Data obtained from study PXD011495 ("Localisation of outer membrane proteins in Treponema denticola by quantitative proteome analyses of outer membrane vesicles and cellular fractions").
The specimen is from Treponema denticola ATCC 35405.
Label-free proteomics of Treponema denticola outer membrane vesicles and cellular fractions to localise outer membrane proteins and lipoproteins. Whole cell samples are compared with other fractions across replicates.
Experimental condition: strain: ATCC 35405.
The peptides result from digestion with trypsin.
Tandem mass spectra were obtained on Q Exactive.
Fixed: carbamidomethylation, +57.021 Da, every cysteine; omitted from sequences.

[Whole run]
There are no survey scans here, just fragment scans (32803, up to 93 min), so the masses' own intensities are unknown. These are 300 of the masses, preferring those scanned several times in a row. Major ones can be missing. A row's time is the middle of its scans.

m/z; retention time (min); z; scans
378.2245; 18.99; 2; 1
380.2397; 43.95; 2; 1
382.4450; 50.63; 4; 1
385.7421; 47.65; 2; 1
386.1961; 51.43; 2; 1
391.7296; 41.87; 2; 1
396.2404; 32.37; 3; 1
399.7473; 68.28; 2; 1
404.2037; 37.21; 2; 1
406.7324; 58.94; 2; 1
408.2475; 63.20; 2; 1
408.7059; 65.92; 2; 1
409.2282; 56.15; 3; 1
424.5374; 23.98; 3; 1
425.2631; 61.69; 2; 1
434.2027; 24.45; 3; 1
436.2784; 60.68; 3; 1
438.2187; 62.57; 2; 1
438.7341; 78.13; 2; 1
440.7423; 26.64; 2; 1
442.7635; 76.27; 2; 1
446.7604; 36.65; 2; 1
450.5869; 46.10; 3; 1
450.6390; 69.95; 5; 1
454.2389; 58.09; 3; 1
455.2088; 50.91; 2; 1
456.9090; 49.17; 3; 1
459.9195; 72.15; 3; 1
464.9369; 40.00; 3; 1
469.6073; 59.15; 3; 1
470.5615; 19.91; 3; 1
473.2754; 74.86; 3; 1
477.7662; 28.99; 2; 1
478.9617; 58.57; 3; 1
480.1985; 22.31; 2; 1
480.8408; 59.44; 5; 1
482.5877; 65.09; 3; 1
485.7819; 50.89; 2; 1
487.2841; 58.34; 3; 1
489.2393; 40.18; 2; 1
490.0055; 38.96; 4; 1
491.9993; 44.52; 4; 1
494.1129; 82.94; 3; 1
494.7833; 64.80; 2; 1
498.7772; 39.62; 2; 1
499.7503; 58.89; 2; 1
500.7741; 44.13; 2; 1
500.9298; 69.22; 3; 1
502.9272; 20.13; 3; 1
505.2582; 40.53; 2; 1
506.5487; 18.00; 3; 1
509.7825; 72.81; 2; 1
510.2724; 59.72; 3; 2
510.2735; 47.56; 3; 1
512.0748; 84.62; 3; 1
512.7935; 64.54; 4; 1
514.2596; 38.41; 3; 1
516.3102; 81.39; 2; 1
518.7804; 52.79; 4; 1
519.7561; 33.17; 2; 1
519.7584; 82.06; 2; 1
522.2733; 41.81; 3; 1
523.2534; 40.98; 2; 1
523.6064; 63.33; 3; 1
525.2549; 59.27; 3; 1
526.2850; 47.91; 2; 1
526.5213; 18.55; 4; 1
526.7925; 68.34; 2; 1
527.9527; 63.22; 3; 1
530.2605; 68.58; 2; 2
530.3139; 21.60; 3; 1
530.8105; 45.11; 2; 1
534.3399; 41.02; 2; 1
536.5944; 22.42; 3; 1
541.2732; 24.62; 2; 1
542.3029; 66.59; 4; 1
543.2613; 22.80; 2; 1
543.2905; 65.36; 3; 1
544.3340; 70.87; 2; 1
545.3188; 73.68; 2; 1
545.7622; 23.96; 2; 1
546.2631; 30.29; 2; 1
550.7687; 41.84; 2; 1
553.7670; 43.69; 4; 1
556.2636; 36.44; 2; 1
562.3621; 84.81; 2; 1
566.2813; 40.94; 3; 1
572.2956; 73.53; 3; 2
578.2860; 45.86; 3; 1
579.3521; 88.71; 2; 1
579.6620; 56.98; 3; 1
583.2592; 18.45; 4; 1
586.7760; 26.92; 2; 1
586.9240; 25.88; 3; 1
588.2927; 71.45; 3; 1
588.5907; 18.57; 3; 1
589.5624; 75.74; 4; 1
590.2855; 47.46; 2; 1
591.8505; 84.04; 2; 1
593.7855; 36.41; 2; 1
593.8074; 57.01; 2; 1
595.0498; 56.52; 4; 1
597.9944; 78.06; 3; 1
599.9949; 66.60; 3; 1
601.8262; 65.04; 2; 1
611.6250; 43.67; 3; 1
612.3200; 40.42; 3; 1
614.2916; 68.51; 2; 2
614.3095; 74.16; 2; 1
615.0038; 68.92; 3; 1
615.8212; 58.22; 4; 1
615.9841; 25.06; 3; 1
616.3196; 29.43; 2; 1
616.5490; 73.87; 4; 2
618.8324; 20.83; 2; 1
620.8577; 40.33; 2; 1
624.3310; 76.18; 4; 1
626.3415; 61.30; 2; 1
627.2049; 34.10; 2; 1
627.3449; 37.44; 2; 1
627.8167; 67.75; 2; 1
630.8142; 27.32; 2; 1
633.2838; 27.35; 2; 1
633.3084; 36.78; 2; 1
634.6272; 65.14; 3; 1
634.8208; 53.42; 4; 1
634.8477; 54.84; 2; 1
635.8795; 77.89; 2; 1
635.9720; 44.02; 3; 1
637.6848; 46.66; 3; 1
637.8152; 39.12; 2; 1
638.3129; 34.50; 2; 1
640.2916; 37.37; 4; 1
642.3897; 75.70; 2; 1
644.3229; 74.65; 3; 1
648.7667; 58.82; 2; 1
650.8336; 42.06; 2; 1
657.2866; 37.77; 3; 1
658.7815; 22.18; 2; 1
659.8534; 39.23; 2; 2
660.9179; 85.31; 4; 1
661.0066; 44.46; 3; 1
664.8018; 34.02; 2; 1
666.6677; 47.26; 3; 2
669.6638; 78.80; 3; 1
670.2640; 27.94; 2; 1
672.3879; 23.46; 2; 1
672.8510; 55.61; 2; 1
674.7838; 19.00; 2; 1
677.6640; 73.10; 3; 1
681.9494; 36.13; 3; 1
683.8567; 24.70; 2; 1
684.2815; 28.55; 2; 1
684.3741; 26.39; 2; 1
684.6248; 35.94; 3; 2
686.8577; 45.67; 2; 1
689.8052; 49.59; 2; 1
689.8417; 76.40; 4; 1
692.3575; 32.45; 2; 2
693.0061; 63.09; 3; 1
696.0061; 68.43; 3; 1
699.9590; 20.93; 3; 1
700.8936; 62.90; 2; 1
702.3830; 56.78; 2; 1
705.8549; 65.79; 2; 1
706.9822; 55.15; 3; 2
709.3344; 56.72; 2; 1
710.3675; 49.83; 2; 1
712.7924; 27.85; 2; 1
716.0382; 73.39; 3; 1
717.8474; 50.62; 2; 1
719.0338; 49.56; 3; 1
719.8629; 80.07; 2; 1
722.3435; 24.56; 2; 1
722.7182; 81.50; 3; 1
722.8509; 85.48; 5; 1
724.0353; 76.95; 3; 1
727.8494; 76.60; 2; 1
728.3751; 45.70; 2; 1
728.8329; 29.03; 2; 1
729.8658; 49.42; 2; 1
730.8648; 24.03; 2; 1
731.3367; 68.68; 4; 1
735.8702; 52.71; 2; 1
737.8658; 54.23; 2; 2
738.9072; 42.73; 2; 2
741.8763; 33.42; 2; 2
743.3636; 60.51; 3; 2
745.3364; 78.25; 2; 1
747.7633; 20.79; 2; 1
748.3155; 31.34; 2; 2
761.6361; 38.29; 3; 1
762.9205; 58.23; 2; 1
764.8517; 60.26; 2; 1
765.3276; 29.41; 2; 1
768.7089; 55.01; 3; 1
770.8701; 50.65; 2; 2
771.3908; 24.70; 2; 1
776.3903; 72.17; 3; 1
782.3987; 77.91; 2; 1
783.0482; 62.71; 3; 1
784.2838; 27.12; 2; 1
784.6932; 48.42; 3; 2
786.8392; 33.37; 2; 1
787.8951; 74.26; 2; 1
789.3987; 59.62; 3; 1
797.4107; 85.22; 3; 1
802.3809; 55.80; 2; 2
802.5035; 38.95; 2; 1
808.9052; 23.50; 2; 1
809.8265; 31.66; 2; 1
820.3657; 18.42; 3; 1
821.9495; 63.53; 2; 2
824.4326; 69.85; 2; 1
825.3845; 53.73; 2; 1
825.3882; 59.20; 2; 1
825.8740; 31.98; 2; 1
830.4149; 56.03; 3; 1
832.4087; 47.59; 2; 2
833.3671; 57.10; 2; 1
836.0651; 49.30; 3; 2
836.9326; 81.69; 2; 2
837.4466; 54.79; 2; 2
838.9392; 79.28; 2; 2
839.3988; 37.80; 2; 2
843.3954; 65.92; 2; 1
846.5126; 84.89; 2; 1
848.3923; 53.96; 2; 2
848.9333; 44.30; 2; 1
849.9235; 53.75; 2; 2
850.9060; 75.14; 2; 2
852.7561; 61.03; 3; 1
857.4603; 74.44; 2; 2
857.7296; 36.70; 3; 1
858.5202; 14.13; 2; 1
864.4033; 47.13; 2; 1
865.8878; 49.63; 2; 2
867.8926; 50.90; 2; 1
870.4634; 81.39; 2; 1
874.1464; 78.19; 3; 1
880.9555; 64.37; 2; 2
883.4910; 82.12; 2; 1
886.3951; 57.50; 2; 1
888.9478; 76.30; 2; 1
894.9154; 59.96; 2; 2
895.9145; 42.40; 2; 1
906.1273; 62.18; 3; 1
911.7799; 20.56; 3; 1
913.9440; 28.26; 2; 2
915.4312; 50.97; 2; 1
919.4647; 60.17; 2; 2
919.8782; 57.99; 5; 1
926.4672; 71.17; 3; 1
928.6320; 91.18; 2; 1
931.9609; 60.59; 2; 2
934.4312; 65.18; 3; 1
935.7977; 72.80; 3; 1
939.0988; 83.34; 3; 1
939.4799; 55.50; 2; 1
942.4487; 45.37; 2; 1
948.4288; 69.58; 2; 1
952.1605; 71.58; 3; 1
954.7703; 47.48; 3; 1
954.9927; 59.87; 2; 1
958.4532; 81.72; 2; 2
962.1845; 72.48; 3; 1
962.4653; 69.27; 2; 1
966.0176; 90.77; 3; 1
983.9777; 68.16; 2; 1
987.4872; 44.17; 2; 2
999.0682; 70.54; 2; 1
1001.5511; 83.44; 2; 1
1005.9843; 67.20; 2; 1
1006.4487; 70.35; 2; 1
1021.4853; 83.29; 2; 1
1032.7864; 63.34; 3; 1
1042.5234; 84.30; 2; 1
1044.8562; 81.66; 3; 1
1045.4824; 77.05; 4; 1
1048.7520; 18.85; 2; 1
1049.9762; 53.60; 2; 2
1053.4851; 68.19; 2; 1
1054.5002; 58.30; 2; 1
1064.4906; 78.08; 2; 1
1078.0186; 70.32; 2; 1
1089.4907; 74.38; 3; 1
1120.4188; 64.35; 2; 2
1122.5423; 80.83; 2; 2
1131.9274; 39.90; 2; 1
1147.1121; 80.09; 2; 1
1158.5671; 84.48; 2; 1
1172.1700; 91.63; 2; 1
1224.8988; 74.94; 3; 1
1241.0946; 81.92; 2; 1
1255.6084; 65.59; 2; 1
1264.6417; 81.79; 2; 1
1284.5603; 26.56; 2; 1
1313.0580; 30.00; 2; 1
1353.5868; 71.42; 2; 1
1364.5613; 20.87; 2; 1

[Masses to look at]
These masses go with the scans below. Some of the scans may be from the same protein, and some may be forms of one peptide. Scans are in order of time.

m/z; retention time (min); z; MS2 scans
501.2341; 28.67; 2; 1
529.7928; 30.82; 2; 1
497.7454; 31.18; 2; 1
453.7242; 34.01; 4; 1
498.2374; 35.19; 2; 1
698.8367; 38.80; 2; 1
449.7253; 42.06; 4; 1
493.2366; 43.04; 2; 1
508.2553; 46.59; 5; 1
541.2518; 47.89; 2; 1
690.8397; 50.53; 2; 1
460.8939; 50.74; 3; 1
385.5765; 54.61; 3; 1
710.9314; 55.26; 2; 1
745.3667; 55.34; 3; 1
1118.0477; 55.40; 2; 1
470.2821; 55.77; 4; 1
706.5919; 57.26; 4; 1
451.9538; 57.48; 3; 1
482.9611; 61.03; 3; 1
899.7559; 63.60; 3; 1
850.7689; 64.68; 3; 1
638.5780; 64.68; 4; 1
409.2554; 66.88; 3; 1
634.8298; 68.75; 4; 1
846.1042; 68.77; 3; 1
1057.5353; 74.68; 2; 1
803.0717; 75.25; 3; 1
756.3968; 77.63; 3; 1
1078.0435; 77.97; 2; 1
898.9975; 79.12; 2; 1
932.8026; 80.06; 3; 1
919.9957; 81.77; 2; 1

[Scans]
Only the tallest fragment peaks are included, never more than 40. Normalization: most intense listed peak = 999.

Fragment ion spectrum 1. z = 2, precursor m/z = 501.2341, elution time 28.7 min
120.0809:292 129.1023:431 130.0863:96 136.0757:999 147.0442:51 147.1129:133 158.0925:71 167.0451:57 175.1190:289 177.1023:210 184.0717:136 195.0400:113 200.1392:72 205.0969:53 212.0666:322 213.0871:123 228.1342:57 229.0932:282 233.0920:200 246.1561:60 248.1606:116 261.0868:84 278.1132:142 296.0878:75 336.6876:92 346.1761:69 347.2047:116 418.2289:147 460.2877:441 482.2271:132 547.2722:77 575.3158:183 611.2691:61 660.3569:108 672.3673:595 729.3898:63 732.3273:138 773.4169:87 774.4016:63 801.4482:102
Putative peptide: YNLESM[+15.9949]TK
Estimated probability: 0.99
Peak identities:
136.0757 → imm Y
129.1023 → y1-H2O
418.2289 → y4-CH4SO
278.1132 → b2
147.1129 → y1
482.2271 → y4
248.1606 → y2
660.3569 → y6-CH4SO
130.0863 → y1-NH3
261.0868 → b2-NH3
547.2722 → y5-CH4SO
774.4016 → y7-CH4SO
611.2691 → y5
Probable co-eluting peptide: NNTPDLTAR, charge 2, m/z 501.25; its peaks: y1 175.1190, b2 229.0932, y2 246.1561, y3 347.2047, y4 460.2877, y5 575.3158, y6 672.3673, y7 773.4169

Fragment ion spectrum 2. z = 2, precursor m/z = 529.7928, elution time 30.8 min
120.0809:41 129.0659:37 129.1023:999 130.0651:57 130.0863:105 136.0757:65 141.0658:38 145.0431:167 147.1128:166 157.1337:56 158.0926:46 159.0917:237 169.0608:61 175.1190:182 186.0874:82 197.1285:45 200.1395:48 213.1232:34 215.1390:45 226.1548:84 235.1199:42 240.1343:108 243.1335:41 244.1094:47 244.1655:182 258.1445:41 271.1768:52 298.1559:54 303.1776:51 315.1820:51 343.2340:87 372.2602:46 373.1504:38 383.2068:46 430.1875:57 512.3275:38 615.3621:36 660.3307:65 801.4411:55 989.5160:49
Putative peptide: KEWGWKPK
Estimated probability: 0.99
Peak identities:
129.1023 → y1-H2O
159.0917 → imm W
244.1655 → y2
147.1128 → y1
240.1343 → b2-H2O
130.0863 → y1-NH3
226.1548 → y2-H2O
430.1875 → internal WGW
801.4411 → y6
372.2602 → y3
258.1445 → b2
373.1504 → internal EWG
615.3621 → y5

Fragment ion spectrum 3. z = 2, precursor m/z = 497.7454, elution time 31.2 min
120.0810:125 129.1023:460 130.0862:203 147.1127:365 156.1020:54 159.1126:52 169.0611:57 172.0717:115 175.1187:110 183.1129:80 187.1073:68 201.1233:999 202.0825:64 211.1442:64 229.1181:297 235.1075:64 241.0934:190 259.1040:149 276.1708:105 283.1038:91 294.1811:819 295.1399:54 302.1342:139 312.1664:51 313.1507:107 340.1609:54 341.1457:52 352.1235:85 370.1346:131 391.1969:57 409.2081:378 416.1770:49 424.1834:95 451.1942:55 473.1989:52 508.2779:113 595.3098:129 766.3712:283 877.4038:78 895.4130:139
Putative peptide: VEGNSVDFK
Estimated probability: 0.99
Peak identities:
201.1233 → a2
294.1811 → y2
129.1023 → y1-H2O
409.2081 → y3
147.1127 → y1
229.1181 → b2
766.3712 → y7
130.0862 → y1-NH3
241.0934 → internal GNS-H2O
259.1040 → internal GNS
895.4130 → y8
302.1342 → internal SVD
595.3098 → y5
120.0810 → imm F
172.0717 → internal GN
508.2779 → y4
276.1708 → y2-H2O
877.4038 → y8-H2O
187.1073 → internal SV
202.0825 → internal NS
391.1969 → y3-H2O
159.1126 → internal SV-CO
416.1770 → internal NSVD

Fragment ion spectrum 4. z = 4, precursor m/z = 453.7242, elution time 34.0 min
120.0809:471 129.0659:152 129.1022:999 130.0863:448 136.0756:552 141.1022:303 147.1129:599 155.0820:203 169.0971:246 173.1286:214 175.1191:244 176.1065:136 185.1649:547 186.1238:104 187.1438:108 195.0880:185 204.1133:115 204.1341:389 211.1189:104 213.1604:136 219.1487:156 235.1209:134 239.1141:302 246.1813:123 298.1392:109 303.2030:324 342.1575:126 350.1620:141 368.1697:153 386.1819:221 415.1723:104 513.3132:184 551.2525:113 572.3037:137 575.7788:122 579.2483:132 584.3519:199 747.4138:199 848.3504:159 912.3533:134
Putative peptide: IVFTHPAESGHAM[+15.9949]DVGK
Estimated probability: 0.90
Peak identities:
129.1022 → y1-H2O
147.1129 → y1
185.1649 → a2
120.0809 → imm F
130.0863 → y1-NH3
204.1341 → y2
303.2030 → y3
386.1819 → internal FTH
368.1697 → internal FTH-H2O
572.3037 → y6-CH4SO
213.1604 → b2
579.2483 → internal PAESGH
298.1392 → internal PAE
186.1238 → y2-H2O

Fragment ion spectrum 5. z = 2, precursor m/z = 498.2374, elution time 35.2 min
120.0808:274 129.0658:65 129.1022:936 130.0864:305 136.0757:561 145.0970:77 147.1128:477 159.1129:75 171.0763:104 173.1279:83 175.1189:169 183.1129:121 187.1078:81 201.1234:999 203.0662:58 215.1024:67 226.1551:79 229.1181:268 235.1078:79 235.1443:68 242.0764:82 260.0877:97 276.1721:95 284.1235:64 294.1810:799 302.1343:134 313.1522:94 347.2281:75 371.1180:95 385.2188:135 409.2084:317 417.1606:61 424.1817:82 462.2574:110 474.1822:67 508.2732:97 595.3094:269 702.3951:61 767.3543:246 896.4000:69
Compared with scan 3, the neutral mass is about 0.98 Da heavier. The peaks in common include that scan's b2, y1, y2, y3, y4 and y5. Moved by the same mass: scan 3's y7 to 767.3543, y8 to 896.4000.
Putative peptide: VEGN[+0.9840]SVDFK
Estimated probability: 0.98
Peak identities:
201.1234 → a2
129.1022 → y1-H2O
294.1810 → y2
147.1128 → y1
409.2084 → y3
130.0864 → y1-NH3
120.0808 → imm F
595.3094 → y5
229.1181 → b2
767.3543 → y7
302.1343 → internal N[+0.9840]SV
508.2732 → y4
260.0877 → internal GN[+0.9840]S
276.1721 → y2-H2O
242.0764 → internal GN[+0.9840]S-H2O
187.1078 → internal SV
159.1129 → internal SV-CO
896.4000 → y8
215.1024 → internal VD
284.1235 → internal N[+0.9840]SV-H2O
417.1606 → internal N[+0.9840]SVD
203.0662 → internal N[+0.9840]S

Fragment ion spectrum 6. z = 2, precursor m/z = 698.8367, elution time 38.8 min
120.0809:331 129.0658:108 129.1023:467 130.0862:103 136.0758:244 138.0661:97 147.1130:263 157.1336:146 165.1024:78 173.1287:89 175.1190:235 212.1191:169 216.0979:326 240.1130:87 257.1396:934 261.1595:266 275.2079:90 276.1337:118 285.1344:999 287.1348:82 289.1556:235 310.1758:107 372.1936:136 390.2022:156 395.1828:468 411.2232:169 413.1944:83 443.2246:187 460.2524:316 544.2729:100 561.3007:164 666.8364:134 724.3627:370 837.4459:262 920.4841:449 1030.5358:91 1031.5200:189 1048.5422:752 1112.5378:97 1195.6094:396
Putative peptide: HFQM[+15.9949]IYTPTSR
Estimated probability: 0.99
Peak identities:
285.1344 → b2
257.1396 → a2
1048.5422 → y9-CH4SO
395.1828 → b3-H2O
920.4841 → y8-CH4SO
1195.6094 → y10-CH4SO
724.3627 → y6
120.0809 → imm F
460.2524 → y4
837.4459 → y7
136.0758 → imm Y
175.1190 → y1
443.2246 → y4-NH3
561.3007 → y5
666.8364 → p-CH4SO++
276.1337 → internal FQ
544.2729 → y5-NH3
1112.5378 → y9
413.1944 → b3

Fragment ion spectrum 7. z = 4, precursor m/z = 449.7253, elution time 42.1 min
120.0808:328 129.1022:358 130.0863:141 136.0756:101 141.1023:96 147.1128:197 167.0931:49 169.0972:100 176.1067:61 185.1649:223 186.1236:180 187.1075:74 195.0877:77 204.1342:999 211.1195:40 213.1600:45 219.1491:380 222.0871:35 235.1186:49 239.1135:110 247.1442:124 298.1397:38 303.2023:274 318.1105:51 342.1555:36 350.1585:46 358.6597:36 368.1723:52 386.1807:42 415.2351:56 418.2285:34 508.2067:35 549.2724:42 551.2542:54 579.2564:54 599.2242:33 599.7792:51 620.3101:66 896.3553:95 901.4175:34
Against scan 4, this peptide measures about 16.00 Da lighter. Shared peaks include that scan's b2, y1, y2 and y3.
Putative peptide: IVFTHPAESGHAMDVGK
Estimated probability: 0.99
Peak identities:
204.1342 → y2
219.1491 → internal VF-CO
129.1022 → y1-H2O
120.0808 → imm F
303.2023 → y3
185.1649 → a2
147.1128 → y1
186.1236 → y2-H2O
130.0863 → y1-NH3
247.1442 → internal VF
239.1135 → internal TH
169.0972 → internal PA
141.1023 → internal PA-CO
195.0877 → internal GH
187.1075 → y2-NH3
620.3101 → y6
579.2564 → internal PAESGH
551.2542 → y11++
368.1723 → internal FTH-H2O
318.1105 → internal AMD
599.7792 → y12++
235.1186 → internal HP
167.0931 → internal GH-CO
213.1600 → b2
549.2724 → y5
386.1807 → internal FTH
211.1195 → internal TH-CO
298.1397 → internal PAE
418.2285 → y4
901.4175 → y9

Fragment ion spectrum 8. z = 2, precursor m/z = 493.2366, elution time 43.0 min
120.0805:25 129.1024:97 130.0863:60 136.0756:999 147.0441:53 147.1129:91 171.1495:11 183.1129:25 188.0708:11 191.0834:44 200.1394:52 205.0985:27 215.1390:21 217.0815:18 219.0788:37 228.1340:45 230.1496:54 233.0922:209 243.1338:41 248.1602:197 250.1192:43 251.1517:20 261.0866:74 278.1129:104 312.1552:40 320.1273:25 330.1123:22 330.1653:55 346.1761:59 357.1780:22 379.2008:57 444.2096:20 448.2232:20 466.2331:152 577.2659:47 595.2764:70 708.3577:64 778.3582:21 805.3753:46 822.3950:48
Compared with scan 1, this peptide measures about 16.00 Da lighter. The peaks in common include scan 1's b2, y1 and y2. Shifted by that mass: that scan's y4 to 466.2331, y5 to 595.2764.
Putative peptide: YNLESMTK
Estimated probability: 0.99
Peak identities:
136.0756 → imm Y
248.1602 → y2
466.2331 → y4
278.1129 → b2
129.1024 → y1-H2O
147.1129 → y1
261.0866 → b2-NH3
595.2764 → y5
708.3577 → y6
130.0863 → y1-NH3
379.2008 → y3
330.1653 → internal LES
230.1496 → y2-H2O
200.1394 → internal NL-CO
822.3950 → y7
577.2659 → y5-H2O
805.3753 → y7-NH3
228.1340 → internal NL
191.0834 → internal SM-CO
250.1192 → a2
243.1338 → internal LE
312.1552 → internal LES-H2O
219.0788 → internal SM
320.1273 → internal SMT
357.1780 → internal NLE
215.1390 → internal LE-CO
444.2096 → internal NLES
448.2232 → y4-H2O
217.0815 → internal ES

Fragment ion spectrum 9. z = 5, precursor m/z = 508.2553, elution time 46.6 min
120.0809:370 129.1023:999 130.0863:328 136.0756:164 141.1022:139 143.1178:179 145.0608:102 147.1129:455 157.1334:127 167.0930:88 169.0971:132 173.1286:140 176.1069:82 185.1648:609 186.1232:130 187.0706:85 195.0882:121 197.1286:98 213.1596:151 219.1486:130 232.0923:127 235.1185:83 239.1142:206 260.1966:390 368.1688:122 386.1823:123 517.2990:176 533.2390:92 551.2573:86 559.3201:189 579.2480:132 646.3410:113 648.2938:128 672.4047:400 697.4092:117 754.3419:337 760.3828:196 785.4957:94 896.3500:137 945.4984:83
Against scan 7, the neutral mass is about 741.37 Da heavier. The peaks in common include that scan's b2 and y1. Moved by the same mass: that scan's y2 to 945.4984 (y9 here).
Putative peptide: IVFTHPAESGHAMDVGKNEAGEIK
Estimated probability: 0.90
Peak identities:
129.1023 → y1-H2O
185.1648 → a2
147.1129 → y1
260.1966 → y2
120.0809 → imm F
130.0863 → y1-NH3
760.3828 → y7
517.2990 → y5
213.1596 → b2
579.2480 → internal PAESGH
386.1823 → internal FTH
368.1688 → internal FTH-H2O
646.3410 → y6
945.4984 → y9

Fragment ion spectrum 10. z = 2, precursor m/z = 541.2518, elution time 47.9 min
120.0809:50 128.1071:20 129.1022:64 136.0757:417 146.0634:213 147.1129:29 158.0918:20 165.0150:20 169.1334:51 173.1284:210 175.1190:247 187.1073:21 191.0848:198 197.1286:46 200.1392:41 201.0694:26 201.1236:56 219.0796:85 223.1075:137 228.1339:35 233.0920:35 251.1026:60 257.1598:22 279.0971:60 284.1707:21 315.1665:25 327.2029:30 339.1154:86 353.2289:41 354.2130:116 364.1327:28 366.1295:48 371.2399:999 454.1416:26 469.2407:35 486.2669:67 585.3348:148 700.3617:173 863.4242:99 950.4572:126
Putative peptide: MSYDVDPVR
Estimated probability: 0.99
Peak identities:
371.2399 → y3
136.0757 → imm Y
175.1190 → y1
191.0848 → a2
700.3617 → y6
585.3348 → y5
223.1075 → internal SY-CO
950.4572 → y8
354.2130 → y3-NH3
863.4242 → y7
219.0796 → b2
486.2669 → y4
279.0971 → internal YD
251.1026 → internal SY
169.1334 → internal PV-CO
366.1295 → internal SYD
197.1286 → internal PV
353.2289 → y3-H2O
469.2407 → y4-NH3
233.0920 → internal SY-H2O
364.1327 → b3-H2O
201.0694 → b2-H2O
257.1598 → y2-NH3
158.0918 → y1-NH3

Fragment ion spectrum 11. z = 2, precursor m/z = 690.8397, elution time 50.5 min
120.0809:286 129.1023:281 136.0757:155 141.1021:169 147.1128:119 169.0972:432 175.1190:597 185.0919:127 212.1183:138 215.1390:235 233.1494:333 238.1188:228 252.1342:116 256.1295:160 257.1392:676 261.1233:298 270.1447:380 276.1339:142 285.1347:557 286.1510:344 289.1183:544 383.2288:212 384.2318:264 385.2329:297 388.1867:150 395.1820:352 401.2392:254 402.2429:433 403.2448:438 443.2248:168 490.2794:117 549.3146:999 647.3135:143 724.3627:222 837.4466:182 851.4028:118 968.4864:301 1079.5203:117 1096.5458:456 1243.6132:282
Against scan 6, this peptide measures about 15.99 Da lighter. Shared peaks include that scan's b2, y1, y6 and y7. Shifted by that mass: scan 6's y9 to 1096.5458.
Putative peptide: HFQMIYTPTSR
Estimated probability: 0.99
Peak identities:
257.1392 → a2
175.1190 → y1
285.1347 → b2
1096.5458 → y9
395.1820 → b3-H2O
968.4864 → y8
120.0809 → imm F
1243.6132 → y10
724.3627 → y6
837.4466 → y7
443.2248 → y4-NH3
136.0757 → imm Y
1079.5203 → y9-NH3

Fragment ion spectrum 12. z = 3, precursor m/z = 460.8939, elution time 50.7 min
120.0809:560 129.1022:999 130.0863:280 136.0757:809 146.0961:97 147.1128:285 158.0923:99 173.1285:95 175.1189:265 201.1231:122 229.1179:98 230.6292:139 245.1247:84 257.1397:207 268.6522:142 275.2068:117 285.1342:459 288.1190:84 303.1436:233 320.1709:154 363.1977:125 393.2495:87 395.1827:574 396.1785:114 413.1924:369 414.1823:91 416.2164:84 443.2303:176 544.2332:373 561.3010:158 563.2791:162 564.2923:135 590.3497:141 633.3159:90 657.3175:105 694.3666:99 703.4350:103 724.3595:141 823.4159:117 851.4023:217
Same neutral mass as scan 11, at another charge and at about the same time. The peaks in common include scan 11's b2, y1 and y6.
Putative peptide: HFQMIYTPTSR
Estimated probability: 0.99
Peak identities:
136.0757 → imm Y
395.1827 → b3-H2O
120.0809 → imm F
285.1342 → b2
544.2332 → b4
413.1924 → b3
175.1189 → y1
257.1397 → a2
561.3010 → y5
724.3595 → y6
230.6292 → y4++
363.1977 → y3
657.3175 → b5
158.0923 → y1-NH3
245.1247 → y2-NH3

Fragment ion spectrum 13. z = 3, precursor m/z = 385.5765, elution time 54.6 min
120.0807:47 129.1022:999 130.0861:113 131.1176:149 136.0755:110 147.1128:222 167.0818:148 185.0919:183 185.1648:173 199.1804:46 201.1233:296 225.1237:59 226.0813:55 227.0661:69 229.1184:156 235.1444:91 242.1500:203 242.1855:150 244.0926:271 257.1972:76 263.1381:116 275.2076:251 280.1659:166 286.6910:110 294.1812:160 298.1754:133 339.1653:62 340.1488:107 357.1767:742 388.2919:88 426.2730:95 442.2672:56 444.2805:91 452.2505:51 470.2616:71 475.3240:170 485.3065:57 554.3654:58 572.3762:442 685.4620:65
Putative peptide: IQDLLPSLKK
Estimated probability: 0.99
Peak identities:
129.1022 → y1-H2O
357.1767 → b3
572.3762 → y5
201.1233 → internal SL
244.0926 → internal QD
275.2076 → y2
147.1128 → y1
242.1500 → b2
185.0919 → internal PS
475.3240 → y4
280.1659 → internal LPS-H2O
229.1184 → internal DL
242.1855 → internal LK
167.0818 → internal PS-H2O
298.1754 → internal LPS
130.0861 → y1-NH3
286.6910 → y5++
340.1488 → b3-NH3
426.2730 → internal PSLK
388.2919 → y3
257.1972 → y2-H2O
470.2616 → b4
685.4620 → y6
339.1653 → b3-H2O
225.1237 → b2-NH3
554.3654 → y5-H2O
442.2672 → a4
452.2505 → b4-H2O

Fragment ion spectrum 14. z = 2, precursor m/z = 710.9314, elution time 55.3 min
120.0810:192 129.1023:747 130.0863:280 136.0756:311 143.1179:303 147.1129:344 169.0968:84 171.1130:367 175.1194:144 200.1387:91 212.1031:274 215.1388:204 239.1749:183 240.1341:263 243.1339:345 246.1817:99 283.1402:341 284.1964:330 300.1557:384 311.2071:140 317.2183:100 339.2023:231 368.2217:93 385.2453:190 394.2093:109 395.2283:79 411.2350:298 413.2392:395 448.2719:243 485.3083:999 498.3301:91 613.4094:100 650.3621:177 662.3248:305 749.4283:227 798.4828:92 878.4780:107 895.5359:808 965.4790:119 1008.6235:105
Putative peptide: LGIELPNAKPAAVK
Estimated probability: 0.99
Peak identities:
485.3083 → y5
895.5359 → y9
129.1023 → y1-H2O
413.2392 → b4
300.1557 → internal GIE
171.1130 → b2
243.1339 → internal IE
147.1129 → y1
283.1402 → internal PNA
284.1964 → b3
143.1179 → a2
411.2350 → internal PNAK
130.0863 → y1-NH3
212.1031 → internal PN
240.1341 → internal PAA
448.2719 → y9++
339.2023 → internal PAAV
215.1388 → internal IE-CO
385.2453 → a4
1008.6235 → y10
613.4094 → y6
317.2183 → y3
246.1817 → y2
798.4828 → y8
200.1387 → internal AK
169.0968 → internal PA
395.2283 → b4-H2O

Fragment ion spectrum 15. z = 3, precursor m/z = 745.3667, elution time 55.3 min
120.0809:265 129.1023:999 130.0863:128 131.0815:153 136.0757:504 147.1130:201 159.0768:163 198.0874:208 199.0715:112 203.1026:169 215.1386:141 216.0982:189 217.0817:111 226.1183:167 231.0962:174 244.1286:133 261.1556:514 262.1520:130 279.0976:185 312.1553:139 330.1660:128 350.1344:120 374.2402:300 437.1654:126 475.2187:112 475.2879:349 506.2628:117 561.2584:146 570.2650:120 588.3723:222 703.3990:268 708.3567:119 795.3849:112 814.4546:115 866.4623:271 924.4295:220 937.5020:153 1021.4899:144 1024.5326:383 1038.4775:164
Putative peptide: KTEFTTSENTASAYDLTLNK
Estimated probability: 0.99
Peak identities:
129.1023 → y1-H2O
261.1556 → y2
136.0757 → imm Y
1024.5326 → y9
475.2879 → y4
374.2402 → y3
866.4623 → y7
703.3990 → y6
120.0809 → imm F
588.3723 → y5
924.4295 → b8
198.0874 → internal NT-H2O
147.1130 → y1
216.0982 → internal NT
279.0976 → internal YD
231.0962 → internal TE
203.1026 → internal TT
1038.4775 → b9
159.0768 → internal AS
937.5020 → y8
131.0815 → y2++
561.2584 → b10-H2O++
215.1386 → internal LT
312.1553 → internal DLT-H2O
244.1286 → y2-NH3
130.0863 → y1-NH3
330.1660 → internal DLT
437.1654 → internal SAYD
350.1344 → internal AYD
570.2650 → b10++
708.3567 → b6
506.2628 → b4
795.3849 → b7
199.0715 → internal SE-H2O
217.0817 → internal SE

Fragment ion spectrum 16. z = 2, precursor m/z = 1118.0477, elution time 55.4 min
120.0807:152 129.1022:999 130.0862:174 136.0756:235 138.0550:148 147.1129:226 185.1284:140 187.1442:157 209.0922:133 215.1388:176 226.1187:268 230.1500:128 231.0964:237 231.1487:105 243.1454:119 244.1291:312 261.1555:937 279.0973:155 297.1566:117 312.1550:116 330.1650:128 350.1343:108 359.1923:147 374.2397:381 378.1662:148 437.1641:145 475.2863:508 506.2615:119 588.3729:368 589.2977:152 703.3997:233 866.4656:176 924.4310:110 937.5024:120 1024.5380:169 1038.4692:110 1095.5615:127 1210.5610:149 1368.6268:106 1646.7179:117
Putative peptide: KTEFTTSENTASAYDLTLNK via the M+1 peak
Estimated probability: 0.99
Peak identities:
129.1022 → y1-H2O
261.1555 → y2
475.2863 → y4
374.2397 → y3
588.3729 → y5
244.1291 → y2-NH3
231.0964 → internal TE
136.0756 → imm Y
703.3997 → y6
147.1129 → y1
215.1388 → internal LT
866.4656 → y7
130.0862 → y1-NH3
1024.5380 → y9
187.1442 → internal LT-CO
279.0973 → internal YD
589.2977 → b5-H2O
120.0807 → imm F
1210.5610 → b11
378.1662 → internal TEF
359.1923 → b3
437.1641 → internal SAYD
230.1500 → b2
330.1650 → internal DLT
1095.5615 → y10
937.5024 → y8
243.1454 → y2-H2O
506.2615 → b4
1646.7179 → b15
312.1550 → internal DLT-H2O
924.4310 → b8
1038.4692 → b9
350.1343 → internal AYD
1368.6268 → b13

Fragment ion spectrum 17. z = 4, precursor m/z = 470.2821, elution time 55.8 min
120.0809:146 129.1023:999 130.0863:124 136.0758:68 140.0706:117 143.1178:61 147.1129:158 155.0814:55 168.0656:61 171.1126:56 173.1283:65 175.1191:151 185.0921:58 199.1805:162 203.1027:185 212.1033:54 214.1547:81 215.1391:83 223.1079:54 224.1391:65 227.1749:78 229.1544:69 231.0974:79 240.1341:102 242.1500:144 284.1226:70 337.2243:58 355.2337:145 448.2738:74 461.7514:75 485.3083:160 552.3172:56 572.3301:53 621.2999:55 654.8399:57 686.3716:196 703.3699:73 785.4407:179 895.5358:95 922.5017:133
Relative to scan 14, this peptide measures about 457.25 Da heavier. The peaks in common include scan 14's y1, y5, y9 and y9++.
Putative peptide: LSEKLGIELPNAKPAAVK
Estimated probability: 0.60
Other candidates: another sequence or form (0.40)
Peak identities:
129.1023 → y1-H2O
485.3083 → y5
147.1129 → y1
130.0863 → y1-NH3
895.5358 → y9
448.2738 → y9++
229.1544 → y2-NH3
173.1283 → a2

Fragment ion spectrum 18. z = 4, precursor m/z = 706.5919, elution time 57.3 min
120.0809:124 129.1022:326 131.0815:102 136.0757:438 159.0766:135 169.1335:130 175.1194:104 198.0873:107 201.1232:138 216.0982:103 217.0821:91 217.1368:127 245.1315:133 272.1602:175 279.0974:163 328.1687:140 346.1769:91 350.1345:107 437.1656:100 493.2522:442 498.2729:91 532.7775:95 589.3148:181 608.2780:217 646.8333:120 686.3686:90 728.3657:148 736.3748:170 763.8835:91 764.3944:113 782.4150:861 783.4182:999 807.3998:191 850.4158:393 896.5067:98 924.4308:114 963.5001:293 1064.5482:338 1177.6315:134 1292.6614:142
Relative to scan 15, this peptide measures about 589.26 Da heavier. Recurring here: scan 15's b8. Shifted by that mass: scan 15's y1 to 736.3748 (y6 here), y2 to 850.4158 (y7 here), y3 to 963.5001 (y8 here), y4 to 1064.5482 (y9 here), y5 to 1177.6315 (y10 here).
Putative peptide: KTEFTTSENTASAYDLTLNKDNGFR
Estimated probability: 0.99
Peak identities:
493.2522 → y4
136.0757 → imm Y
850.4158 → y7
1064.5482 → y9
963.5001 → y8
608.2780 → y5
807.3998 → y14++
589.3148 → y10++
736.3748 → y6
279.0974 → internal YD
728.3657 → y12++
1292.6614 → y11
159.0766 → internal AS
1177.6315 → y10
120.0809 → imm F
646.8333 → y11++
924.4308 → b8
350.1345 → internal AYD
198.0873 → internal NT-H2O
175.1194 → y1
216.0982 → internal NT
131.0815 → internal AS-CO
437.1656 → internal SAYD
532.7775 → y9++
217.0821 → internal SE
763.8835 → y13++

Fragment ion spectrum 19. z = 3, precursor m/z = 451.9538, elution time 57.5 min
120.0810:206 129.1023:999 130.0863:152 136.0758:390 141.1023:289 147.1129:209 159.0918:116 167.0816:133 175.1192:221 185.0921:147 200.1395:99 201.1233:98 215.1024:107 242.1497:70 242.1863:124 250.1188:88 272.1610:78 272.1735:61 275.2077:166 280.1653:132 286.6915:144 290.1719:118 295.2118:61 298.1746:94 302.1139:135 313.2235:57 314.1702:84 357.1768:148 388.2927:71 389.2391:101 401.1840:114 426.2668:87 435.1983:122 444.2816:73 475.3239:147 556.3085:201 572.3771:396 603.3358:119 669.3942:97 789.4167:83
Compared with scan 13, the neutral mass is about 199.13 Da heavier. The peaks in common include that scan's y1, y2, y3, y4, y5 and y5++. Shifted by that mass: scan 13's b3 to 556.3085 (b5 here), b4 to 669.3942 (b6 here).
Putative peptide: AKIQDLLPSLKK
Estimated probability: 0.99
Peak identities:
129.1023 → y1-H2O
572.3771 → y5
147.1129 → y1
556.3085 → b5
275.2077 → y2
130.0863 → y1-NH3
357.1768 → internal IQD
475.3239 → y4
286.6915 → y5++
280.1653 → internal LPS-H2O
200.1395 → b2
669.3942 → b6
298.1746 → internal LPS
388.2927 → y3
295.2118 → b3-H2O
313.2235 → b3

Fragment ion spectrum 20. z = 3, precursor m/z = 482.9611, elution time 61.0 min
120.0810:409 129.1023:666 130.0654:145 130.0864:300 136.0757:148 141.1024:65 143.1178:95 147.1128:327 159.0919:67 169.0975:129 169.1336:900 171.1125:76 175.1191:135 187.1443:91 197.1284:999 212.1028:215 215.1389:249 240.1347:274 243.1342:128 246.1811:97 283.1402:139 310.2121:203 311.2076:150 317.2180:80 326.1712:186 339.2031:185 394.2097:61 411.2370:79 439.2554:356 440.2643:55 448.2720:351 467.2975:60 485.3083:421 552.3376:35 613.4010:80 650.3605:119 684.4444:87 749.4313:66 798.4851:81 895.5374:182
Against scan 14, this peptide measures about 26.01 Da heavier. Shared peaks include scan 14's y1, y2, y3, y5, y6, y8, y9 and y9++. Moved by the same mass: that scan's b2 to 197.1284, b3 to 310.2121, b4 to 439.2554.
Putative peptide: [+26.0157]-LGIELPNAKPAAVK
Estimated probability: 0.90
Peak identities:
197.1284 → b2
169.1336 → a2
129.1023 → y1-H2O
485.3083 → y5
439.2554 → b4
448.2720 → y9++
147.1128 → y1
130.0864 → y1-NH3
240.1347 → internal PAA
215.1389 → internal IE-CO
212.1028 → internal PN
310.2121 → b3
339.2031 → internal PAAV
895.5374 → y9
283.1402 → internal PNA
169.0975 → internal PA
243.1342 → internal IE
246.1811 → y2
143.1178 → internal GI-CO
684.4444 → y7
798.4851 → y8
613.4010 → y6
317.2180 → y3
411.2370 → internal PNAK
171.1125 → internal GI
141.1024 → internal PA-CO
552.3376 → b5

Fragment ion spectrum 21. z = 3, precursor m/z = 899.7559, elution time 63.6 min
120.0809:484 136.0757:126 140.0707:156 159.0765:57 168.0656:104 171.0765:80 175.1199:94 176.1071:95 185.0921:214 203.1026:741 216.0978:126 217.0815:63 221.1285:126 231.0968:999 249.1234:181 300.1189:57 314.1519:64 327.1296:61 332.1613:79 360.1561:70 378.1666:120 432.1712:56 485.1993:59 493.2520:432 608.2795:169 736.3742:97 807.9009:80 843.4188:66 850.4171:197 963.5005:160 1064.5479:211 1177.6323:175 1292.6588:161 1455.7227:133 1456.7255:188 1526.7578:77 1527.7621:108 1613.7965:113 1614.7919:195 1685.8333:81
Putative peptide: TEFTTSENTASAYDLTLNKDNGFR via the M+2 peak
Estimated probability: 0.98
Peak identities:
231.0968 → b2
203.1026 → a2
120.0809 → imm F
493.2520 → y4
1064.5479 → y9
850.4171 → y7
1614.7919 → y14 isotope
1456.7255 → y12 isotope
249.1234 → internal FT
1177.6323 → y10
608.2795 → y5
1292.6588 → y11
963.5005 → y8
1455.7227 → y12
136.0757 → imm Y
216.0978 → internal NT
221.1285 → internal FT-CO
378.1666 → b3
1613.7965 → y14
1527.7621 → y13 isotope
736.3742 → y6
175.1199 → y1
1526.7578 → y13
360.1561 → b3-H2O
217.0815 → internal SE
159.0765 → internal AS
432.1712 → internal TSEN

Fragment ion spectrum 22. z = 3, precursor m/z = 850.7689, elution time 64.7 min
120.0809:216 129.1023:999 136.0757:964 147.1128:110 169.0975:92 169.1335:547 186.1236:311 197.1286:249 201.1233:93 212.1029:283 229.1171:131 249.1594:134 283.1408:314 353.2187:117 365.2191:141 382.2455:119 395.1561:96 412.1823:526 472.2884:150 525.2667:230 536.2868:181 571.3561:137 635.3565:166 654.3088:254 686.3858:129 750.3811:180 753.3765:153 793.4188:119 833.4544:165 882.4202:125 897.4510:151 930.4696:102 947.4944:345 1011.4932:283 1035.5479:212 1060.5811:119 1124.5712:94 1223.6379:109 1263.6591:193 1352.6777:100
Putative peptide: GKPVPNAEIEVEYINFDVNM[+15.9949]KK
Estimated probability: 0.99
Peak identities:
129.1023 → y1-H2O
136.0757 → imm Y
412.1823 → internal PNAE
947.4944 → y8-CH4SO
283.1408 → internal PNA
186.1236 → b2
1011.4932 → y8
654.3088 → internal PNAEIE
525.2667 → internal PNAEI
120.0809 → imm F
1035.5479 → b10
1263.6591 → b12
536.2868 → y4
750.3811 → y6
635.3565 → y5
833.4544 → y7-CH4SO
897.4510 → y7
472.2884 → y4-CH4SO
365.2191 → b4-NH3
571.3561 → y5-CH4SO
686.3858 → y6-CH4SO
382.2455 → b4
1060.5811 → y9-CH4SO
793.4188 → b8
147.1128 → y1
1223.6379 → y10-CH4SO
1352.6777 → y11-CH4SO
1124.5712 → y9
169.0975 → b2-NH3

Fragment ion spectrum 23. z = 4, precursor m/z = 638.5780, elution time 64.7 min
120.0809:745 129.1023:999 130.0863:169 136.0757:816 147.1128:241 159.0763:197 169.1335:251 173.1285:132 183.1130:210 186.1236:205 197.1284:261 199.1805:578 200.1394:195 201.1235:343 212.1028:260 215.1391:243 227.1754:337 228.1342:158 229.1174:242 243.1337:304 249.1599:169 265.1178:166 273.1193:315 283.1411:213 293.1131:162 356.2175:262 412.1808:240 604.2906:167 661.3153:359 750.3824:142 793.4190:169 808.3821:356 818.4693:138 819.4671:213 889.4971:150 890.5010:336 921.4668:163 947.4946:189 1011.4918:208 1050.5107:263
Putative peptide: GKPVPNAEIEVEYINFDVNM[+15.9949]KK via the M+1 peak
Estimated probability: 0.60
Other candidates: another sequence or form (0.40)
Peak identities:
129.1023 → y1-H2O
136.0757 → imm Y
120.0809 → imm F
147.1128 → y1
412.1808 → internal PNAE
283.1411 → internal PNA
183.1130 → b4-NH3++
1011.4918 → y8
186.1236 → b2
947.4946 → y8-CH4SO
793.4190 → b8
130.0863 → y1-NH3
750.3824 → y6

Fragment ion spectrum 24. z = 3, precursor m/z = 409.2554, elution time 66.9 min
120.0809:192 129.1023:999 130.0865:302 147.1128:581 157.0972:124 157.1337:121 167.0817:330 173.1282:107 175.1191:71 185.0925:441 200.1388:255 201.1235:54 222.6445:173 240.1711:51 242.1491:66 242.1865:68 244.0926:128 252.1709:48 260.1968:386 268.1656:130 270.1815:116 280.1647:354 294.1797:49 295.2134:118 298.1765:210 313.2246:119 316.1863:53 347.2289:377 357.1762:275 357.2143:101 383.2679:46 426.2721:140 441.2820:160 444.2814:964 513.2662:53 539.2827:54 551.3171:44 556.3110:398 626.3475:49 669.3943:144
Relative to scan 19, the neutral mass is about 128.10 Da lighter. Shared peaks include that scan's b2, b3, b5, b6 and y1. Moved by the same mass, divided by the ion's charge: scan 19's y3 to 260.1968 (y2 here), y4 to 347.2289 (y3 here), y5 to 444.2814 (y4 here), y5++ to 222.6445 (y4++ here).
Putative peptide: AKIQDLLPSLK
Estimated probability: 0.99
Peak identities:
129.1023 → y1-H2O
444.2814 → y4
147.1128 → y1
185.0925 → internal PS
556.3110 → b5
260.1968 → y2
347.2289 → y3
280.1647 → internal LPS-H2O
167.0817 → internal PS-H2O
130.0865 → y1-NH3
357.1762 → internal IQD
200.1388 → b2
298.1765 → internal LPS
222.6445 → y4++
441.2820 → b4
669.3943 → b6
426.2721 → y4-H2O
244.0926 → internal QD
157.0972 → internal PS-CO
313.2246 → b3
295.2134 → b3-H2O
270.1815 → y5-H2O++
173.1282 → internal SL-CO
242.1865 → y2-H2O
242.1491 → internal IQ
539.2827 → b5-NH3
201.1235 → internal SL

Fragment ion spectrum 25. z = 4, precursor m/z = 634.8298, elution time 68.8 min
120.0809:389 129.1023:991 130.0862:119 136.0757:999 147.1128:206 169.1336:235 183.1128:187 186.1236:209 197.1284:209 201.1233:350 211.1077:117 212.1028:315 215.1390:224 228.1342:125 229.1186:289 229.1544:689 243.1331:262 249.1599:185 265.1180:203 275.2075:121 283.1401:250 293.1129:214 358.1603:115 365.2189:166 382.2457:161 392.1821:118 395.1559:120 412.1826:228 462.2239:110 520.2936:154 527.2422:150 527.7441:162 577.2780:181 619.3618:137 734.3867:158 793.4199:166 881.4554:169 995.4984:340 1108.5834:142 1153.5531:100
Putative peptide: GKPVPNAEIEVEYINFDVNMKK via the M+2 peak
Estimated probability: 0.99
Peak identities:
136.0757 → imm Y
129.1023 → y1-H2O
120.0809 → imm F
995.4984 → y8
283.1401 → internal PNA
412.1826 → internal PNAE
186.1236 → b2
147.1128 → y1
183.1128 → b4-NH3++
881.4554 → y7
793.4199 → b8
365.2189 → b4-NH3
382.2457 → b4
734.3867 → y6
520.2936 → y4
1108.5834 → y9
619.3618 → y5
275.2075 → y2
130.0862 → y1-NH3
392.1821 → internal VEY
358.1603 → internal EVE

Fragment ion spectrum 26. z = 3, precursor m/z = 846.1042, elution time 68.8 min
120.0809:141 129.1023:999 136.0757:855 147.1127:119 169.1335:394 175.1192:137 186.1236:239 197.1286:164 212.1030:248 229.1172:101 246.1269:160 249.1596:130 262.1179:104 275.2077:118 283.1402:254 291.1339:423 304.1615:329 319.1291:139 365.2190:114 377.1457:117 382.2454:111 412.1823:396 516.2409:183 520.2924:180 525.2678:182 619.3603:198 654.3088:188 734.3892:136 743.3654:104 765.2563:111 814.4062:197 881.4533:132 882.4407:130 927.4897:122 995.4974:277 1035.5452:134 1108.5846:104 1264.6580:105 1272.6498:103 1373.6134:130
Putative peptide: GKPVPNAEIEVEYINFDVNMKK via the M+2 peak
Estimated probability: 0.99
Peak identities:
129.1023 → y1-H2O
136.0757 → imm Y
412.1823 → internal PNAE
995.4974 → y8
283.1402 → internal PNA
186.1236 → b2
619.3603 → y5
654.3088 → internal PNAEIE
525.2678 → internal PNAEI
520.2924 → y4
120.0809 → imm F
734.3892 → y6
1035.5452 → b10
881.4533 → y7
147.1127 → y1
275.2077 → y2
377.1457 → internal NFD
365.2190 → b4-NH3
382.2454 → b4
1108.5846 → y9

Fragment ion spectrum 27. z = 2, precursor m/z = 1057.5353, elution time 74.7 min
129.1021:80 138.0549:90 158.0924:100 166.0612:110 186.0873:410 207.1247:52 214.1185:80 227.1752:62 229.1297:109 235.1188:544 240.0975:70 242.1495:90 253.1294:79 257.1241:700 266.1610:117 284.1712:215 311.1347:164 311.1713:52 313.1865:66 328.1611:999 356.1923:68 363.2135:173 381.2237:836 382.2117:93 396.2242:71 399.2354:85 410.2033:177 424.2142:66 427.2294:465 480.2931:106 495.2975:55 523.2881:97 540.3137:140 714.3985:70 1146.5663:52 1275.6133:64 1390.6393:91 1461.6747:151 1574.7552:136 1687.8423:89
Putative peptide: NAAAVILADENGNFSFVPHK
Estimated probability: 0.99
Peak identities:
328.1611 → b4
381.2237 → y3
257.1241 → b3
235.1188 → internal PH
427.2294 → b5
186.0873 → b2
284.1712 → y2
410.2033 → b5-NH3
363.2135 → y3-H2O
311.1347 → b4-NH3
1461.6747 → y13
540.3137 → b6
1574.7552 → y14
266.1610 → y2-H2O
229.1297 → a3
480.2931 → y4
158.0924 → a2
523.2881 → b6-NH3
1390.6393 → y12
242.1495 → internal AAV
1687.8423 → y15
399.2354 → a5
129.1021 → y1-H2O
214.1185 → internal AAA
240.0975 → b3-NH3
714.3985 → y6
313.1865 → internal AAAV
1275.6133 → y11
227.1752 → internal IL
1146.5663 → y10
207.1247 → internal PH-CO

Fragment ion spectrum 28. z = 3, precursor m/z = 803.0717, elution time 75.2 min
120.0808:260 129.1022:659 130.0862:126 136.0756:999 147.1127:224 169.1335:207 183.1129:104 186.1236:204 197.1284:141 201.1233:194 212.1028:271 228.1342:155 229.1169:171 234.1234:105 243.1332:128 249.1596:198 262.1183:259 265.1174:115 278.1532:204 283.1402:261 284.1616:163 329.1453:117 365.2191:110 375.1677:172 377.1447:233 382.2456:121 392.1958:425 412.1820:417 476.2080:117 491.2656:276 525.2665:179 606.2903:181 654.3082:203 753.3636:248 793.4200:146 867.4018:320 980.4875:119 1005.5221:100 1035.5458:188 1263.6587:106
Putative peptide: GKPVPNAEIEVEYINFDVNMK via the M+1 peak
Estimated probability: 0.99
Peak identities:
136.0756 → imm Y
129.1022 → y1-H2O
392.1958 → y3
412.1820 → internal PNAE
867.4018 → y7
491.2656 → y4
212.1028 → internal PN
283.1402 → internal PNA
120.0808 → imm F
262.1183 → internal NF
753.3636 → y6
377.1447 → internal NFD
147.1127 → y1
169.1335 → internal PV-CO
186.1236 → b2
278.1532 → y2
654.3082 → internal PNAEIE
201.1233 → internal EV-CO
1035.5458 → b10
606.2903 → y5
525.2665 → internal PNAEI
375.1677 → y3-NH3
229.1169 → internal EV
228.1342 → internal IN
793.4200 → b8
197.1284 → internal PV
243.1332 → internal EI
130.0862 → y1-NH3
382.2456 → b4
980.4875 → y8
329.1453 → internal DVN
365.2191 → b4-NH3
1263.6587 → b12
234.1234 → internal NF-CO
183.1129 → b4-NH3++

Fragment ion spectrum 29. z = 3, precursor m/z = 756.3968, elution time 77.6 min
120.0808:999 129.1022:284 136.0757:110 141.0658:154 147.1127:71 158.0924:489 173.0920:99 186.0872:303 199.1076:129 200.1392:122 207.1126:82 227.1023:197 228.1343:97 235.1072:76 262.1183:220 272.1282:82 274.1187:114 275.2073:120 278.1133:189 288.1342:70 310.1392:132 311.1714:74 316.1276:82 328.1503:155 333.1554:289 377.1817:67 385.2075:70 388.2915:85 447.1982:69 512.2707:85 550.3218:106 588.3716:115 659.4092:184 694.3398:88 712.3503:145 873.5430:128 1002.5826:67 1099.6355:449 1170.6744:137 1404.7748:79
Putative peptide: NAFNITAMSFAPETIAAEIKK
Estimated probability: 0.99
Peak identities:
120.0808 → imm F
158.0924 → a2
1099.6355 → y10
186.0872 → b2
333.1554 → b3
129.1022 → y1-H2O
262.1183 → internal FN
227.1023 → internal PE
659.4092 → y6
328.1503 → internal PET
1170.6744 → y11
310.1392 → internal PET-H2O
199.1076 → internal PE-CO
873.5430 → y8
200.1392 → internal NI-CO
275.2073 → y2
588.3716 → y5
550.3218 → y10++
173.0920 → internal TA
228.1343 → internal NI
388.2915 → y3
512.2707 → internal PETIA
207.1126 → internal SF-CO
316.1276 → b3-NH3
1404.7748 → y13
235.1072 → internal SF
147.1127 → y1
385.2075 → internal IAAE
447.1982 → b4
1002.5826 → y9

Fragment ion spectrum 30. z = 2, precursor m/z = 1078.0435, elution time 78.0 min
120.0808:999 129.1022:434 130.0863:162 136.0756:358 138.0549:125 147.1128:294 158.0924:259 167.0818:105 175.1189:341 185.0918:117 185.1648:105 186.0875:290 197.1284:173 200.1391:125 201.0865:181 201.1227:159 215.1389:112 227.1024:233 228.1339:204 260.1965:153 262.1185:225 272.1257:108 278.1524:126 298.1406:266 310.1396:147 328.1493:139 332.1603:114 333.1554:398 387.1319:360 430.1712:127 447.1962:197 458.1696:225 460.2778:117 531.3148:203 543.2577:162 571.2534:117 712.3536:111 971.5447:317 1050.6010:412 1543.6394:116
Against scan 29, the neutral mass is about 112.10 Da lighter. Shared peaks include that scan's b2, b3, b4 and y1.
Putative peptide: NAFNITAM[+15.9949]SFAPETIAAEIK
Estimated probability: 0.90
Peak identities:
120.0808 → imm F
129.1022 → y1-H2O
333.1554 → b3
971.5447 → y9
147.1128 → y1
186.0875 → b2
298.1406 → internal APE
158.0924 → a2
227.1024 → internal PE
262.1185 → internal FN
228.1339 → internal NI
531.3148 → y5
447.1962 → b4
201.0865 → internal AE
197.1284 → internal IT-H2O
130.0863 → y1-NH3
543.2577 → b5-NH3
260.1965 → y2
310.1396 → internal PET-H2O
328.1493 → internal PET
430.1712 → b4-NH3
200.1391 → internal NI-CO
460.2778 → y4
215.1389 → internal IT
712.3536 → y13++
272.1257 → internal AAE

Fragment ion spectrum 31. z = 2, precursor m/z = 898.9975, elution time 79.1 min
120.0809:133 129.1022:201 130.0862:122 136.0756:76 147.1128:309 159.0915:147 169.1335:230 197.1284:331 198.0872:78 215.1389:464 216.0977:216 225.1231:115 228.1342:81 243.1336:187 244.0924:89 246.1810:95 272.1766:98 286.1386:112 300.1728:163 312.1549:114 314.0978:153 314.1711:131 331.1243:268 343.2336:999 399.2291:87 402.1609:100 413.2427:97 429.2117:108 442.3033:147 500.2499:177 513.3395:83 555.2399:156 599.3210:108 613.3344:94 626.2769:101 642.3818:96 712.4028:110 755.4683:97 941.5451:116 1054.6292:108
Putative peptide: ELSQDAVLWIEAVPVK
Estimated probability: 0.99
Peak identities:
343.2336 → y3
215.1389 → a2
197.1284 → internal VP
147.1128 → y1
331.1243 → internal SQD
169.1335 → internal VP-CO
216.0977 → internal SQ
129.1022 → y1-H2O
243.1336 → b2
500.2499 → internal WIEA
300.1728 → internal LW
555.2399 → b5-H2O
159.0915 → imm W
442.3033 → y4
314.1711 → internal IEA
130.0862 → y1-NH3
941.5451 → y8
225.1231 → b2-H2O
312.1549 → b3-H2O
286.1386 → internal DAV
1054.6292 → y9
429.2117 → internal WIE
626.2769 → b6-H2O
402.1609 → internal SQDA
272.1766 → internal LW-CO
413.2427 → internal IEAV
755.4683 → y7
642.3818 → y6
246.1810 → y2
244.0924 → internal QD
513.3395 → y5
198.0872 → internal SQ-H2O

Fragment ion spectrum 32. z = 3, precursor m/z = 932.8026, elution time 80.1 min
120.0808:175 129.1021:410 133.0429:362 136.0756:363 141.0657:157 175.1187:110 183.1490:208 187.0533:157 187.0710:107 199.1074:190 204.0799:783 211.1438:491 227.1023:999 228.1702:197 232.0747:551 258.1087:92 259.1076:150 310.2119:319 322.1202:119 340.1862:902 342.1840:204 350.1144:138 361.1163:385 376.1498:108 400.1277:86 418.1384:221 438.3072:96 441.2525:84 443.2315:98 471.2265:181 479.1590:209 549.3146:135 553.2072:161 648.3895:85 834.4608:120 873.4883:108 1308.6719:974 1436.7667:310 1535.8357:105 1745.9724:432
Putative peptide: CAEGYPEIMPLVKPYDVWVGGLFR
Estimated probability: 0.90
Peak identities:
227.1023 → internal PE
1308.6719 → y11
340.1862 → internal PEI
204.0799 → a2
232.0747 → b2
211.1438 → internal PL
1745.9724 → y15
361.1163 → b3
136.0756 → imm Y
133.0429 → a1
310.2119 → internal PLV
1436.7667 → y12
418.1384 → b4
183.1490 → internal PL-CO
342.1840 → internal IMP
228.1702 → internal VK
199.1074 → internal PE-CO
471.2265 → internal PEIM
120.0808 → imm F
549.3146 → y5
834.4608 → y7
175.1187 → y1
873.4883 → y15++
376.1498 → internal PYD
187.0710 → internal EG
1535.8357 → y13
438.3072 → internal PLVK
258.1087 → internal AEG
400.1277 → b4-H2O
441.2525 → internal MPLV

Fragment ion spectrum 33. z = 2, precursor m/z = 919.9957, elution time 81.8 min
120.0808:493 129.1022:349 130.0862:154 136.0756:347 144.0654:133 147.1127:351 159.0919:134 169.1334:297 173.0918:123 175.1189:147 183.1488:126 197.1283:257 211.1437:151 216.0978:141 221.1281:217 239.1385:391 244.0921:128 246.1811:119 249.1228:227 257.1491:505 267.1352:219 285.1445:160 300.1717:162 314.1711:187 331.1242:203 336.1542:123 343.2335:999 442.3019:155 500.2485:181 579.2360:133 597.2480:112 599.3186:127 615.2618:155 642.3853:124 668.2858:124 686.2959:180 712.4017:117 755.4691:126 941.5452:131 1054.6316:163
Against scan 31, the neutral mass is about 42.00 Da heavier. Shared peaks include scan 31's y1, y2, y3, y4, y6, y7, y8 and y9.
Putative peptide: [+42.0106]-ELSQDAVLWIEAVPVK
Estimated probability: 0.85
Other candidates: another sequence or form (0.15)
Peak identities:
343.2335 → y3
257.1491 → a2
147.1127 → y1
129.1022 → y1-H2O
169.1334 → internal VP-CO
197.1283 → internal VP
267.1352 → b2-H2O
331.1242 → internal SQD
314.1711 → internal IEA
500.2485 → internal WIEA
686.2959 → b6
1054.6316 → y9
300.1717 → internal LW
285.1445 → b2
442.3019 → y4
615.2618 → b5
130.0862 → y1-NH3
216.0978 → internal SQ
159.0919 → imm W
144.0654 → a1
941.5452 → y8
244.0921 → internal QD
755.4691 → y7
668.2858 → b6-H2O
642.3853 → y6
246.1811 → y2
597.2480 → b5-H2O

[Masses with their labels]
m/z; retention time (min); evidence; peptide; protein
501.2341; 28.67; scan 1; YNLESM[+15.9949]TK; NAD-dependent epimerase/dehydratase domain-containing protein (Q73JL7)
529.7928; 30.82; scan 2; KEWGWKPK; NAD-dependent epimerase/dehydratase domain-containing protein (Q73JL7)
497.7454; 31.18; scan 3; VEGNSVDFK; DUF4198 domain-containing protein (Q73L08)
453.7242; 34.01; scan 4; IVFTHPAESGHAM[+15.9949]DVGK; DUF4198 domain-containing protein (Q73L08)
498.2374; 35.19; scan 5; VEGN[+0.9840]SVDFK; DUF4198 domain-containing protein (Q73L08)
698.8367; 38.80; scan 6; HFQM[+15.9949]IYTPTSR; DUF4198 domain-containing protein (Q73L08)
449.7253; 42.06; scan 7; IVFTHPAESGHAMDVGK; DUF4198 domain-containing protein (Q73L08)
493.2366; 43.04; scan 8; YNLESMTK; NAD-dependent epimerase/dehydratase domain-containing protein (Q73JL7)
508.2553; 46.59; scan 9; IVFTHPAESGHAMDVGKNEAGEIK; DUF4198 domain-containing protein (Q73L08)
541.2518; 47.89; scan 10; MSYDVDPVR; NAD-dependent epimerase/dehydratase domain-containing protein (Q73JL7)
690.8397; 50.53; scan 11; HFQMIYTPTSR; DUF4198 domain-containing protein (Q73L08)
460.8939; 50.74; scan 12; HFQMIYTPTSR; DUF4198 domain-containing protein (Q73L08)
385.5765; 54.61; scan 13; IQDLLPSLKK; DUF4198 domain-containing protein (Q73L08)
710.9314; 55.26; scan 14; LGIELPNAKPAAVK; NAD-dependent epimerase/dehydratase domain-containing protein (Q73JL7)
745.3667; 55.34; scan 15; KTEFTTSENTASAYDLTLNK; DUF4198 domain-containing protein (Q73L08)
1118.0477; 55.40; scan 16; KTEFTTSENTASAYDLTLNK via the M+1 peak; DUF4198 domain-containing protein (Q73L08)
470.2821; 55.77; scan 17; LSEKLGIELPNAKPAAVK (uncertain); NAD-dependent epimerase/dehydratase domain-containing protein (Q73JL7), if the peptide is right
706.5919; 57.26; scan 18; KTEFTTSENTASAYDLTLNKDNGFR; DUF4198 domain-containing protein (Q73L08)
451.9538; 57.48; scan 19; AKIQDLLPSLKK; DUF4198 domain-containing protein (Q73L08)
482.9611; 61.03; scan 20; [+26.0157]-LGIELPNAKPAAVK; NAD-dependent epimerase/dehydratase domain-containing protein (Q73JL7)
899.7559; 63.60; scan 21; TEFTTSENTASAYDLTLNKDNGFR via the M+2 peak; DUF4198 domain-containing protein (Q73L08)
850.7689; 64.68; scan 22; GKPVPNAEIEVEYINFDVNM[+15.9949]KK; DUF4198 domain-containing protein (Q73L08)
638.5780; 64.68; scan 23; GKPVPNAEIEVEYINFDVNM[+15.9949]KK via the M+1 peak (uncertain); DUF4198 domain-containing protein (Q73L08), if the peptide is right
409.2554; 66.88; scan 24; AKIQDLLPSLK; DUF4198 domain-containing protein (Q73L08)
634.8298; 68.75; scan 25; GKPVPNAEIEVEYINFDVNMKK via the M+2 peak; DUF4198 domain-containing protein (Q73L08)
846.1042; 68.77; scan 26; GKPVPNAEIEVEYINFDVNMKK via the M+2 peak; DUF4198 domain-containing protein (Q73L08)
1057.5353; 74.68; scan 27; NAAAVILADENGNFSFVPHK; DUF4198 domain-containing protein (Q73L08)
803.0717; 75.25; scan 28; GKPVPNAEIEVEYINFDVNMK via the M+1 peak; DUF4198 domain-containing protein (Q73L08)
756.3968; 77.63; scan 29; NAFNITAMSFAPETIAAEIKK; NAD-dependent epimerase/dehydratase domain-containing protein (Q73JL7)
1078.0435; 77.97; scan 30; NAFNITAM[+15.9949]SFAPETIAAEIK; NAD-dependent epimerase/dehydratase domain-containing protein (Q73JL7)
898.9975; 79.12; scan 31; ELSQDAVLWIEAVPVK; DUF4198 domain-containing protein (Q73L08)
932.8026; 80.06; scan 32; CAEGYPEIMPLVKPYDVWVGGLFR; DUF4198 domain-containing protein (Q73L08)
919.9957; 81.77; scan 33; [+42.0106]-ELSQDAVLWIEAVPVK; DUF4198 domain-containing protein (Q73L08)

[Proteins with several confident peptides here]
- Scans 1, 2, 8, 10, 14, 20, 29 and 30: 6 peptides of NAD-dependent epimerase/dehydratase domain-containing protein (TDE_2401, Q73JL7). These scans cover residues 239-259, 266-274, 292-307 and 317-330 of its 378 residues. Scan 17 may belong here too.
- Scans 3, 4, 5, 6, 7, 9, 11, 12, 13, 15, 16, 18, 19, 21, 22, 24, 25, 26, 27, 28, 31, 32 and 33: 15 peptides of DUF4198 domain-containing protein (TDE_2058, Q73L08). These scans cover residues 21-64, 75-110, 154-177, 185-206, 217-236 and 257-272 of its 272 residues. Scan 23 may belong here too.